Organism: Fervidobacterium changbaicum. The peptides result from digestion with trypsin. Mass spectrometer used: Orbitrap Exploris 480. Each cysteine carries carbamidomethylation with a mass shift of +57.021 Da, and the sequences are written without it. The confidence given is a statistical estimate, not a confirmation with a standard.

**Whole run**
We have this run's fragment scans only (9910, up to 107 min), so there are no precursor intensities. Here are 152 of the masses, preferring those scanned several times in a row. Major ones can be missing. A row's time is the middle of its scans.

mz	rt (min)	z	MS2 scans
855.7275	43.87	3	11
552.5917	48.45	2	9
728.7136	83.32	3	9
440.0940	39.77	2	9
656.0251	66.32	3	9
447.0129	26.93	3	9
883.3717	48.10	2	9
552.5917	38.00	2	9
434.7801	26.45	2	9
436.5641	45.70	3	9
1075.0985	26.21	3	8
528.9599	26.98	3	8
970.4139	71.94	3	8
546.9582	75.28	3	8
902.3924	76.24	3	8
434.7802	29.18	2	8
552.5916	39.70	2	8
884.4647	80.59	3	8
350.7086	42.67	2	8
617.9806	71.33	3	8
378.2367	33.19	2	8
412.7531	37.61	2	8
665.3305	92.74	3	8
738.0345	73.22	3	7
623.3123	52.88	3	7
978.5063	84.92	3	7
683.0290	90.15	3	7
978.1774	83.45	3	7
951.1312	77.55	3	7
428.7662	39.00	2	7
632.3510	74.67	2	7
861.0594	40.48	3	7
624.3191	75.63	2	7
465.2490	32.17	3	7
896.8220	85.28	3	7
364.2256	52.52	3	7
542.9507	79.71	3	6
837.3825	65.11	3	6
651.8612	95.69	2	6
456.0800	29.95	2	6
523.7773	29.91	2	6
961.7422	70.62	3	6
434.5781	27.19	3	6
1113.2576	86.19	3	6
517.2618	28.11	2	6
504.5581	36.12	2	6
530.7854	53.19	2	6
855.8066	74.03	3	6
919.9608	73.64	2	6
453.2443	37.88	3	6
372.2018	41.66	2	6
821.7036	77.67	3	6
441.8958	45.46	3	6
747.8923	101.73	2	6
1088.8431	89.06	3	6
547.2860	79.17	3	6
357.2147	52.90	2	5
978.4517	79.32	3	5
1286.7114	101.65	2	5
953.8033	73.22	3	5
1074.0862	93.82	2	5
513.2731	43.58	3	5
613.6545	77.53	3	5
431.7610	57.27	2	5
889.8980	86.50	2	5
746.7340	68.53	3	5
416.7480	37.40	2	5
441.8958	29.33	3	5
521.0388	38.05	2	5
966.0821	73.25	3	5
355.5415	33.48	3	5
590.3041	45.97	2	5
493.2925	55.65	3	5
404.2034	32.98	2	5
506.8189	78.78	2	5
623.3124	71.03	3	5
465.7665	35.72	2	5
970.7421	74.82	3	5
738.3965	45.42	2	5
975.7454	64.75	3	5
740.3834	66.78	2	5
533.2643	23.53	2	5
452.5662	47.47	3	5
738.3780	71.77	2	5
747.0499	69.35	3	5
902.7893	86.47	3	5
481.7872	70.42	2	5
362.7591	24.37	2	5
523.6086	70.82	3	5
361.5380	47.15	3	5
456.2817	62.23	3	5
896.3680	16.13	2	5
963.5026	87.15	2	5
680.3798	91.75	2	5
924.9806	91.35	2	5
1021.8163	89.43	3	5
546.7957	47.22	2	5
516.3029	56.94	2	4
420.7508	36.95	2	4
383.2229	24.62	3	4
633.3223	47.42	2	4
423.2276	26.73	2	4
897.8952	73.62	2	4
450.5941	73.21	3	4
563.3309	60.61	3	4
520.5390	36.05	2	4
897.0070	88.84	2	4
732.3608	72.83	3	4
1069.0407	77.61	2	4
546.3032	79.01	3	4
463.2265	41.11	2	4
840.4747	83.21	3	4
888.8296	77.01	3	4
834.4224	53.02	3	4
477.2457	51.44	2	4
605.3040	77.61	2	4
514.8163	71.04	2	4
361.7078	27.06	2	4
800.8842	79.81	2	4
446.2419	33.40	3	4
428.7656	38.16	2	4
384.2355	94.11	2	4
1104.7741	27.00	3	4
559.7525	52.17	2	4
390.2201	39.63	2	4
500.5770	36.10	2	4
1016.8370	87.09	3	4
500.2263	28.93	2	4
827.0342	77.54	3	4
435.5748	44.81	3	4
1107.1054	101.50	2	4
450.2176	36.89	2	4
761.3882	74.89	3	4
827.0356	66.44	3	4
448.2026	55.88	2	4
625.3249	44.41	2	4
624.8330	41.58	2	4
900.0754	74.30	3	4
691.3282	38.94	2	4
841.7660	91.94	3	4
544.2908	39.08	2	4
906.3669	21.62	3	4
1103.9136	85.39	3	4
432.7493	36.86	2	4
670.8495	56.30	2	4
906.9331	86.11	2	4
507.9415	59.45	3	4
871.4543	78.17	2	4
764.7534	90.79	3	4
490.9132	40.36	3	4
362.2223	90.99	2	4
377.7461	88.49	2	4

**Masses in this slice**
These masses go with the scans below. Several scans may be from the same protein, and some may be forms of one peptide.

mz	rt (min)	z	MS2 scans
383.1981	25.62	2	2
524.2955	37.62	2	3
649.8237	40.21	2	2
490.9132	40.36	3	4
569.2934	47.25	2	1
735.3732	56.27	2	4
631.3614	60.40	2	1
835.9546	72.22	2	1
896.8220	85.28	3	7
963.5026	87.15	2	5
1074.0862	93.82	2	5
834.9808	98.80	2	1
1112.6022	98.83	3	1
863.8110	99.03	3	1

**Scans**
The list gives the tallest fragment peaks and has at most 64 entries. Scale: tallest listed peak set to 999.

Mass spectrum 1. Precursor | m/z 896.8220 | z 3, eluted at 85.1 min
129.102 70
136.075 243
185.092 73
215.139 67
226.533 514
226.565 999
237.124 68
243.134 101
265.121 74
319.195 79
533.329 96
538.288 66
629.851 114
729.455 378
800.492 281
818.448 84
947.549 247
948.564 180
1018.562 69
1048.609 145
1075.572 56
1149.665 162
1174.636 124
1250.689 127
Best match: IENGKYISLGVTYTTTFAPVTLTAK
Certainty: 99%
Source protein: Uncharacterized protein (CBS1_07155, A0AAE5XCQ6)
Peak identities:
129.102,y1-H2O
136.075,imm(Y)
215.139,a2
243.134,b2
319.195,y3
533.329,y5
538.288,b10^2
729.455,y7
800.492,y8
818.448,b7
947.549,y9
1018.562,b9
1048.609,y10
1075.572,b10
1149.665,y11
1174.636,b11
1250.689,y12

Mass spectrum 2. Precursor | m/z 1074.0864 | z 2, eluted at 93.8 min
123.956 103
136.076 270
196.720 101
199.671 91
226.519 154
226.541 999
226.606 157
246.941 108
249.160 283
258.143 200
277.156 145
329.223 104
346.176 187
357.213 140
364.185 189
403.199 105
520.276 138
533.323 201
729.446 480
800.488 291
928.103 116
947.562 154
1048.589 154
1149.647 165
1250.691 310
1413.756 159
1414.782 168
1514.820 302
Compared with scan 1, the neutral mass is about 541.29 Da lighter. Shared peaks include that scan's y5, y7, y8, y9, y10, y11 and y12. Shifted by that mass: scan 1's b7 to 277.156 (b2 here).
Best match: YISLGVTYTTTFAPVTLTAK
Certainty: 99%
Source protein: Uncharacterized protein (CBS1_07155, A0AAE5XCQ6)
Peak identities:
136.076,imm(Y)
249.160,a2
258.143,SLG internal
277.156,b2
346.176,b3-H2O
357.213,SLGV internal
364.185,b3
533.323,y5
729.446,y7
800.488,y8
947.562,y9
1048.589,y10
1149.647,y11
1250.691,y12
1413.756,y13
1514.820,y14

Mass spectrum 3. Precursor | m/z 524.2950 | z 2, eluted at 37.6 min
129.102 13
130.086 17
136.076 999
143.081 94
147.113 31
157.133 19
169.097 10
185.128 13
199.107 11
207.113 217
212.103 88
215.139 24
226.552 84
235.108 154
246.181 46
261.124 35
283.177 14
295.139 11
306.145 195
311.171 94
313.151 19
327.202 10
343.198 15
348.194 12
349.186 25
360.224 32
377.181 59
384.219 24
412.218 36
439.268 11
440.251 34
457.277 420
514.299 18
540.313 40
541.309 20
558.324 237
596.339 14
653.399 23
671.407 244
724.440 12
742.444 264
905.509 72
Best match: AAYAITPNVK
Certainty: 99%
Source protein: Uncharacterized protein (CBS1_07155, A0AAE5XCQ6)
Peak identities:
129.102,y1-H2O
130.086,y1-NH3
136.076,imm(Y)
143.081,b2
147.113,y1
157.133,AI-CO internal
185.128,AI internal
199.107,TP internal
207.113,AY-CO internal
212.103,PN internal
215.139,IT internal
235.108,AY internal
246.181,y2
295.139,TPN-H2O internal
306.145,b3
311.171,PNV internal
313.151,TPN internal
327.202,y6-H2O^2
343.198,y3-NH3
348.194,YAI internal
349.186,a4
360.224,y3
377.181,b4
412.218,TPNV internal
439.268,y4-H2O
440.251,y4-NH3
457.277,y4
540.313,y5-H2O
558.324,y5
653.399,y6-H2O
671.407,y6
724.440,y7-H2O
742.444,y7
905.509,y8

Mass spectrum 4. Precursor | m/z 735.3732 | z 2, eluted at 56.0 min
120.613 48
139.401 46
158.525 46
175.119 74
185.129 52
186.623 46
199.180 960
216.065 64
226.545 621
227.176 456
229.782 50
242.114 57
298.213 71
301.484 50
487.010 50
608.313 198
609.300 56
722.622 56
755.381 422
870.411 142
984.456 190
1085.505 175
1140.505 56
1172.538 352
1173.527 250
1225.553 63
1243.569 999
Best match: IIASTNDFGYNVR
Certainty: 99%
Source protein: Uncharacterized protein (CBS1_07155, A0AAE5XCQ6)
Peak identities:
175.119,y1
185.129,IA internal
199.180,a2
227.176,b2
298.213,b3
608.313,y5
755.381,y6
870.411,y7
984.456,y8
1085.505,y9
1172.538,y10
1225.553,y11-H2O
1243.569,y11

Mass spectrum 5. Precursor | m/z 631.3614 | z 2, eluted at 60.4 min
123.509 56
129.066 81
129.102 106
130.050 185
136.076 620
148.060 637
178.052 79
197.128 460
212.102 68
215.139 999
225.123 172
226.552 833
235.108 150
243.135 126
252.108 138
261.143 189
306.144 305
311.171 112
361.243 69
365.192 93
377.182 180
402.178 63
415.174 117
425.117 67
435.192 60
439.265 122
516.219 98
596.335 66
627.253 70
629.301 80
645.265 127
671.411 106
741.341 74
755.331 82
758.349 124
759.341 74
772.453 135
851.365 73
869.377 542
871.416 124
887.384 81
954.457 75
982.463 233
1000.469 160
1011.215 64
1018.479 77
Against scan 3, this peptide measures about 214.13 Da heavier. Shared peaks include scan 3's b3 and b4. Shifted by that mass: scan 3's y1 to 361.243 (y3 here), y4 to 671.411 (y6 here), y5 to 772.453 (y7 here).
Best match: AAYAITPNVKLT
Certainty: 85%
Source protein: Uncharacterized protein (CBS1_07155, A0AAE5XCQ6)
Peak identities:
136.076,imm(Y)
215.139,y2-H2O
306.144,b3
311.171,PNV internal
361.243,y3
377.182,b4
439.265,PNVK internal
671.411,y6
772.453,y7

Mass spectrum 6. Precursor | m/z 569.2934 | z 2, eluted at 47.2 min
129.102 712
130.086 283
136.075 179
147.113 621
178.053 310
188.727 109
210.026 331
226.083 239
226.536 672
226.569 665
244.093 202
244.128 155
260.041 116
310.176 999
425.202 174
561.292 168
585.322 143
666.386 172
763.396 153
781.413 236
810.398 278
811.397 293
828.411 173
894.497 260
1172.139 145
Best match: ENLDKLDYK
Certainty: 99%
Source protein: Uncharacterized protein (CBS1_07155, A0AAE5XCQ6)
Peak identities:
129.102,y1-H2O
130.086,y1-NH3
136.075,imm(Y)
147.113,y1
226.083,b2-H2O
244.093,b2
244.128,DK internal
310.176,y2
425.202,y3
666.386,y5
763.396,y6-H2O
781.413,y6
810.398,b7-H2O
828.411,b7
894.497,y7

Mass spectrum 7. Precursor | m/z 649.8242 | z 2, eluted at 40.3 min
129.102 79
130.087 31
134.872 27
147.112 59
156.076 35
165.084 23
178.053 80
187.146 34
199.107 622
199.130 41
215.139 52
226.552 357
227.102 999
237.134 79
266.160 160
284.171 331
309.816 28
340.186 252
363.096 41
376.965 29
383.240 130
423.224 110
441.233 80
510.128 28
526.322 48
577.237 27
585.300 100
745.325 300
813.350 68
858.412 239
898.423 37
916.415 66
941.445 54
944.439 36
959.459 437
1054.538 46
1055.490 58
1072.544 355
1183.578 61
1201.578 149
Best match: PELTLCSDVHK
Certainty: 99%
Source protein: Uncharacterized protein (CBS1_07155, A0AAE5XCQ6)
Peak identities:
129.102,y1-H2O
130.087,y1-NH3
147.112,y1
187.146,LT-CO internal
199.107,a2
215.139,LT internal
227.102,b2
237.134,VH internal
266.160,y2-H2O
284.171,y2
340.186,b3
363.096,CSD internal
383.240,y3
423.224,b4-H2O
441.233,b4
585.300,y5
745.325,y6
858.412,y7
916.415,b8
941.445,y8-H2O
959.459,y8
1054.538,y9-H2O
1072.544,y9
1183.578,y10-H2O
1201.578,y10

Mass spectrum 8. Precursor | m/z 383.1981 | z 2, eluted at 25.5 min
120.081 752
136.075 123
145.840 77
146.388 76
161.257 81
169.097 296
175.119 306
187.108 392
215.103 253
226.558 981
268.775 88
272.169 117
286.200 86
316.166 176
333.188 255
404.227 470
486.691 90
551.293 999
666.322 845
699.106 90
Best match: VDFASAR
Certainty: 99%
Source protein: Uncharacterized protein (CBS1_07155, A0AAE5XCQ6)
Peak identities:
120.081,imm(F)
175.119,y1
187.108,a2
215.103,b2
316.166,y3-NH3
333.188,y3
404.227,y4
551.293,y5
666.322,y6

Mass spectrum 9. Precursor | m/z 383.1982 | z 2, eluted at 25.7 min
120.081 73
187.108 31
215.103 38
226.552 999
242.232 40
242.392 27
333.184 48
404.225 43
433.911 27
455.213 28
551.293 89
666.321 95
The same precursor as scan 8 and at about the same time. Recurring here: scan 8's b2, y4, y5 and y6.
Best match: VDFASAR
Certainty: 99%
Source protein: Uncharacterized protein (CBS1_07155, A0AAE5XCQ6)
Peak identities:
120.081,imm(F)
187.108,a2
215.103,b2
404.225,y4
551.293,y5
666.321,y6

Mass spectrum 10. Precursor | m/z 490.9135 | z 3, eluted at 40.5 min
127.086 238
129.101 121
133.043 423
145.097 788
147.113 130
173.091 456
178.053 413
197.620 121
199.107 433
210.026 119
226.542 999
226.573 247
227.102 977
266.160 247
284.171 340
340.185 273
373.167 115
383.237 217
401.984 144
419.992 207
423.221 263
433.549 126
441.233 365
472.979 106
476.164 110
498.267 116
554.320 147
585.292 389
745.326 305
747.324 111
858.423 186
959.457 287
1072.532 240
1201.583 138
Relative to scan 7, the neutral mass is about 172.08 Da heavier. Shared peaks include scan 7's y2, y3, y5, y6, y7, y8, y9 and y10.
Best match: ATPELTLCSDVHK
Certainty: 99%
Source protein: Uncharacterized protein (CBS1_07155, A0AAE5XCQ6)
Peak identities:
129.101,y1-H2O
133.043,imm(C(cam))
145.097,a2
147.113,y1
173.091,b2
266.160,y2-H2O
284.171,y2
340.185,PEL internal
373.167,y6^2
383.237,y3
433.549,y11^3
441.233,TPEL internal
498.267,y4
554.320,PELTL internal
585.292,y5
745.326,y6
858.423,y7
959.457,y8
1072.532,y9
1201.583,y10

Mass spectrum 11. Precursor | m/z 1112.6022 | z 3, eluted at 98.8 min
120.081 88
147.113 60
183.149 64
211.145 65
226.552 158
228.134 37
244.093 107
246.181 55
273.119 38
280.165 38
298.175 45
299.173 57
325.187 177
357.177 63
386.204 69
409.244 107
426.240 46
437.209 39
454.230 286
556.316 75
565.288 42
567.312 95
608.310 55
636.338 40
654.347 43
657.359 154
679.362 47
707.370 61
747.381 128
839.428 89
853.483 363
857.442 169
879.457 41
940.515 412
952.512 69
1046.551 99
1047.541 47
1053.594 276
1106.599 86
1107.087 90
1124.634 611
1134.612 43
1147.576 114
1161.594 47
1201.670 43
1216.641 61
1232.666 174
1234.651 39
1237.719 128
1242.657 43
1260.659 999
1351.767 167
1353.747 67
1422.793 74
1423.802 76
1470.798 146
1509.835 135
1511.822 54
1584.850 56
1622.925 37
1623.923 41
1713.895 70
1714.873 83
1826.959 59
Best match: VDFASARPTTTLPLNELSANIALSPVTFYVK
Certainty: 99%
Source protein: Uncharacterized protein (CBS1_07155, A0AAE5XCQ6)
Peak identities:
120.081,imm(F)
147.113,y1
183.149,LP-CO internal
211.145,LP internal
228.134,LN internal
244.093,NE internal
246.181,y2
273.119,SAN internal
280.165,LSP-H2O internal
298.175,LSP internal
299.173,ANI internal
325.187,PLN internal
357.177,LNE internal
386.204,LSAN internal
409.244,y3
454.230,PLNE internal
556.316,y4
565.288,b11-H2O^2
567.312,PLNEL internal
608.310,PVTFY internal
654.347,PLNELS internal
657.359,y5
679.362,b13^2
747.381,b7
853.483,y7
857.442,b16^2
940.515,y8
1053.594,y9
1106.599,b21^2
1124.634,y10
1147.576,b11
1232.666,a12
1237.719,y11
1242.657,b12-H2O
1260.659,b12
1351.767,y12
1422.793,y13
1423.802,y13 13C
1470.798,b14
1509.835,y14
1584.850,b15
1622.925,y15
1623.923,y15 13C
1713.895,b16
1826.959,b17

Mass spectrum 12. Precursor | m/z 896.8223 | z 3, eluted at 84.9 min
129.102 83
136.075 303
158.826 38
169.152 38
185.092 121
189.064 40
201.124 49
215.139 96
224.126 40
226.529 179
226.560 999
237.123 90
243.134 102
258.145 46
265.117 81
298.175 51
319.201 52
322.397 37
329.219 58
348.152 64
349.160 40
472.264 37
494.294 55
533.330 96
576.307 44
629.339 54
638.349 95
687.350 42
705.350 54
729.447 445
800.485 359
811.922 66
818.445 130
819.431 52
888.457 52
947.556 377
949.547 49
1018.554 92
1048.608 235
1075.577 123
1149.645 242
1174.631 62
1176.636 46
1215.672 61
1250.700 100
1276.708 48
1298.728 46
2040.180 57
The same precursor as scan 1 and at about the same time. Shared peaks include scan 1's y3, y5, y7, y8, y9, y10, y11 and y12.
Best match: IENGKYISLGVTYTTTFAPVTLTAK
Certainty: 99%
Source protein: Uncharacterized protein (CBS1_07155, A0AAE5XCQ6)
Peak identities:
129.102,y1-H2O
136.075,imm(Y)
201.124,y2-NH3
215.139,a2
237.123,TY-CO internal
243.134,b2
258.145,SLG internal
265.117,TY internal
298.175,PVT internal
319.201,y3
533.330,y5
629.339,b12-H2O^2
638.349,b12^2
687.350,b6-H2O
705.350,b6
729.447,y7
800.485,y8
811.922,b15-H2O^2
818.445,b7
888.457,b8-NH3
947.556,y9
1018.554,b9
1048.608,y10
1075.577,b10
1149.645,y11
1174.631,b11
1176.636,b22-H2O^2
1250.700,y12

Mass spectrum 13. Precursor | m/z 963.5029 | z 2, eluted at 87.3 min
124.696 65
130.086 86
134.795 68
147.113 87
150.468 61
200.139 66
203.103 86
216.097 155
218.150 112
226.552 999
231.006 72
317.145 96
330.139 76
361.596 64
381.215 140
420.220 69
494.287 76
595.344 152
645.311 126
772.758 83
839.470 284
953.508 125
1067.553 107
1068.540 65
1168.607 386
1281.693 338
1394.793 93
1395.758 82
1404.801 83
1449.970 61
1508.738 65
Best match: TTNTNLLTNNPFTLYAK
Certainty: 99%
Source protein: Uncharacterized protein (CBS1_07155, A0AAE5XCQ6)
Peak identities:
130.086,y1-NH3
147.113,y1
200.139,y2-H2O
203.103,b2
216.097,TN internal
218.150,y2
317.145,b3
330.139,NTN internal
381.215,y3
595.344,y5
645.311,b6
839.470,y7
953.508,y8
1067.553,y9
1168.607,y10
1281.693,y11

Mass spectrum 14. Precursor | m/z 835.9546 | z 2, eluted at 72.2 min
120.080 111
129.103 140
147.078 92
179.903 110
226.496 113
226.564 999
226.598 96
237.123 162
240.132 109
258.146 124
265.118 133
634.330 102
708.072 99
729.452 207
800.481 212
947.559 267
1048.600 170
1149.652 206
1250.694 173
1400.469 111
Relative to scan 2, the neutral mass is about 476.26 Da lighter. Shared peaks include scan 2's y7, y8, y9, y10, y11 and y12.
Best match: GVTYTTTFAPVTLTAK
Certainty: 90%
Source protein: Uncharacterized protein (CBS1_07155, A0AAE5XCQ6)
Peak identities:
120.080,imm(F)
129.103,a2
237.123,TY-CO internal
240.132,b3-H2O
258.146,b3
265.118,TY internal
729.452,y7
800.481,y8
947.559,y9
1048.600,y10
1149.652,y11
1250.694,y12

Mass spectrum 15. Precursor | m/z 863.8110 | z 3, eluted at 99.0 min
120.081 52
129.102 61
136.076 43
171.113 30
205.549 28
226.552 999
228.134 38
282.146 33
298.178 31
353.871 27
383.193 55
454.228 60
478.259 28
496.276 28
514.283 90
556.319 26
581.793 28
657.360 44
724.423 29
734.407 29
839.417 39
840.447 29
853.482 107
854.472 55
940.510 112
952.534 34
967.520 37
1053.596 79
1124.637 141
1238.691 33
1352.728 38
Against scan 11, the neutral mass is about 746.37 Da lighter. The peaks in common include scan 11's y4, y5, y7, y8, y9 and y10. Shifted by that mass: scan 11's b12 to 514.283 (b5 here), b14 to 724.423 (b7 here), b16 to 967.520 (b9 here).
Best match: PTTTLPLNELSANIALSPVTFYVK
Certainty: 90%
Source protein: Uncharacterized protein (CBS1_07155, A0AAE5XCQ6)
Peak identities:
120.081,imm(F)
129.102,y1-H2O
136.076,imm(Y)
171.113,a2
282.146,b3-H2O
298.178,LSP internal
383.193,b4-H2O
454.228,PLNE internal
496.276,b5-H2O
514.283,b5
556.319,y4
657.360,y5
724.423,b7
853.482,y7
940.510,y8
967.520,b9
1053.596,y9
1124.637,y10
1352.728,b13

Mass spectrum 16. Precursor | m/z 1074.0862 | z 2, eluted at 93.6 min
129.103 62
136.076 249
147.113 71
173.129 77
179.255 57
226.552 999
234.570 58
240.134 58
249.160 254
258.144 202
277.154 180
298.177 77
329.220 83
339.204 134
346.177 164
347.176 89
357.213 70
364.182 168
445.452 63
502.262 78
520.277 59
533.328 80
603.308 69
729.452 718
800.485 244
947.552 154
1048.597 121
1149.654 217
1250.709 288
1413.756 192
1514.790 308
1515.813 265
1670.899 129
Same precursor as scan 2 and at about the same time. Shared peaks include scan 2's y7, y8, y9, y10, y11, y12, y13 and y14.
Best match: YISLGVTYTTTFAPVTLTAK
Certainty: 99%
Source protein: Uncharacterized protein (CBS1_07155, A0AAE5XCQ6)
Peak identities:
129.103,y1-H2O
136.076,imm(Y)
147.113,y1
240.134,SLG-H2O internal
249.160,a2
258.144,SLG internal
277.154,b2
298.177,PVT internal
346.177,b3-H2O
357.213,SLGV internal
364.182,b3
533.328,y5
729.452,y7
800.485,y8
947.552,y9
1048.597,y10
1149.654,y11
1250.709,y12
1413.756,y13
1514.790,y14
1670.899,y16

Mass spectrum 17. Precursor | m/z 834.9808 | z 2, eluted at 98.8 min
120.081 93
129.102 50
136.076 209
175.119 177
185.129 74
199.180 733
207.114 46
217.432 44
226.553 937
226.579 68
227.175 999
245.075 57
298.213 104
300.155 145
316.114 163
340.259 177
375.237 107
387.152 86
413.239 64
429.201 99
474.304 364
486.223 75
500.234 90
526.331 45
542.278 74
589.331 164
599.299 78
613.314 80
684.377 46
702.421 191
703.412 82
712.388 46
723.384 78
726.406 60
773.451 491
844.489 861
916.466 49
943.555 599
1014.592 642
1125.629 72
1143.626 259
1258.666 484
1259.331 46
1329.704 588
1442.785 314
Best match: LIIADEAVAALDVSIR
Certainty: 99%
Source protein: Peptide ABC transporter ATP-binding protein (CBS1_10015, A0ABX5QU85)
Peak identities:
175.119,y1
185.129,IA internal
199.180,a2
227.175,b2
245.075,DE internal
298.213,IIA internal
300.155,IAD internal
316.114,ADE internal
340.259,b3
375.237,y3
387.152,ADEA internal
413.239,IIAD internal
429.201,IADE internal
474.304,y4
589.331,y5
702.421,y6
726.406,b7
773.451,y7
844.489,y8
943.555,y9
1014.592,y10
1125.629,y11-H2O
1143.626,y11
1258.666,y12
1329.704,y13
1442.785,y14

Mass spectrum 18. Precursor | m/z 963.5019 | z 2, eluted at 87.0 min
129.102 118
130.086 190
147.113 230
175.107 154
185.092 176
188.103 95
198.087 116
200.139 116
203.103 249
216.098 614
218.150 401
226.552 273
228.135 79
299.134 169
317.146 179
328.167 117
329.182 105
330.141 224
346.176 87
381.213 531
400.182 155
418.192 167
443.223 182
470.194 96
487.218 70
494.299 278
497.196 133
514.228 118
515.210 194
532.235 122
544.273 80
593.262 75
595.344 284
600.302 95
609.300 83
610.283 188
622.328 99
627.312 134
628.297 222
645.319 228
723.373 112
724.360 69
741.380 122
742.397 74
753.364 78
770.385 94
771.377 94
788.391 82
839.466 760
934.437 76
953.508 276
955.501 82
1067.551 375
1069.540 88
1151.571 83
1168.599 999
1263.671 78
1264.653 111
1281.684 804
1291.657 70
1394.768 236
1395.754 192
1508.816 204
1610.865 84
The same precursor as scan 13 and at about the same time. The peaks in common include that scan's y2, y3, y5, y7, y8, y9, y10 and y11.
Best match: TTNTNLLTNNPFTLYAK
Certainty: 99%
Source protein: Uncharacterized protein (CBS1_07155, A0AAE5XCQ6)
Peak identities:
129.102,y1-H2O
130.086,y1-NH3
147.113,y1
175.107,a2
185.092,b2-H2O
188.103,TN-CO internal
198.087,TN-H2O internal
200.139,y2-H2O
203.103,b2
216.098,TN internal
218.150,y2
228.135,NL internal
299.134,b3-H2O
317.146,b3
328.167,PFT-H2O internal
329.182,TNL internal
330.141,NTN internal
346.176,PFT internal
381.213,y3
400.182,b4-H2O
418.192,b4
443.223,NTNL internal
494.299,y4
514.228,b5-H2O
515.210,b5-NH3
532.235,b5
595.344,y5
622.328,PFTLY internal
627.312,b6-H2O
628.297,b6-NH3
645.319,b6
741.380,b7-NH3
839.466,y7
953.508,y8
1067.551,y9
1151.571,y10-NH3
1168.599,y10
1263.671,y11-H2O
1264.653,y11-NH3
1281.684,y11
1394.768,y12
1508.816,y13

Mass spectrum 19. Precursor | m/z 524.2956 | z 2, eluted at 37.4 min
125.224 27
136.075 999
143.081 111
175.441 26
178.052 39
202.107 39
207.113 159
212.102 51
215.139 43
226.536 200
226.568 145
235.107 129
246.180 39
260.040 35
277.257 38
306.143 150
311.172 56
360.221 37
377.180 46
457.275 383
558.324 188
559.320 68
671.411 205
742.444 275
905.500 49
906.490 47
The same precursor as scan 3 and at about the same time. The peaks in common include that scan's b4, y2, y3, y4, y5, y6, y7 and y8.
Best match: AAYAITPNVK
Certainty: 99%
Source protein: Uncharacterized protein (CBS1_07155, A0AAE5XCQ6)
Peak identities:
136.075,imm(Y)
143.081,b2
207.113,AY-CO internal
212.102,PN internal
215.139,IT internal
235.107,AY internal
246.180,y2
306.143,b3
311.172,PNV internal
360.221,y3
377.180,b4
457.275,y4
558.324,y5
671.411,y6
742.444,y7
905.500,y8

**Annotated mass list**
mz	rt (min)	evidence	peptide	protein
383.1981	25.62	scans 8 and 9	VDFASAR	Uncharacterized protein (A0AAE5XCQ6)
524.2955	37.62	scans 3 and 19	AAYAITPNVK	Uncharacterized protein (A0AAE5XCQ6)
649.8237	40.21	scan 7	PELTLCSDVHK	Uncharacterized protein (A0AAE5XCQ6)
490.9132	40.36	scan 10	ATPELTLCSDVHK	Uncharacterized protein (A0AAE5XCQ6)
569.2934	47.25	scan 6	ENLDKLDYK	Uncharacterized protein (A0AAE5XCQ6)
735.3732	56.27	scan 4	IIASTNDFGYNVR	Uncharacterized protein (A0AAE5XCQ6)
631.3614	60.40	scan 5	AAYAITPNVKLT	Uncharacterized protein (A0AAE5XCQ6)
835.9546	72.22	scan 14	GVTYTTTFAPVTLTAK	Uncharacterized protein (A0AAE5XCQ6)
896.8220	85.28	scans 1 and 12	IENGKYISLGVTYTTTFAPVTLTAK	Uncharacterized protein (A0AAE5XCQ6)
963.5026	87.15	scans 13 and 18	TTNTNLLTNNPFTLYAK	Uncharacterized protein (A0AAE5XCQ6)
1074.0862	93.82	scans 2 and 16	YISLGVTYTTTFAPVTLTAK	Uncharacterized protein (A0AAE5XCQ6)
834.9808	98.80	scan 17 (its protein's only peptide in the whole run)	LIIADEAVAALDVSIR	Peptide ABC transporter ATP-binding protein (A0ABX5QU85) (rests on one peptide)
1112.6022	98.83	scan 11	VDFASARPTTTLPLNELSANIALSPVTFYVK	Uncharacterized protein (A0AAE5XCQ6)
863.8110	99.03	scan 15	PTTTLPLNELSANIALSPVTFYVK	Uncharacterized protein (A0AAE5XCQ6)

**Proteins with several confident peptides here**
- Scans 1, 2, 3, 4, 5, 6, 7, 8, 9, 10, 11, 12, 13, 14, 15, 16, 18 and 19: 13 peptides of Uncharacterized protein (CBS1_07155, A0AAE5XCQ6). These scans cover residues 251-259, 263-287, 292-339 and 375-412 of its 445 residues.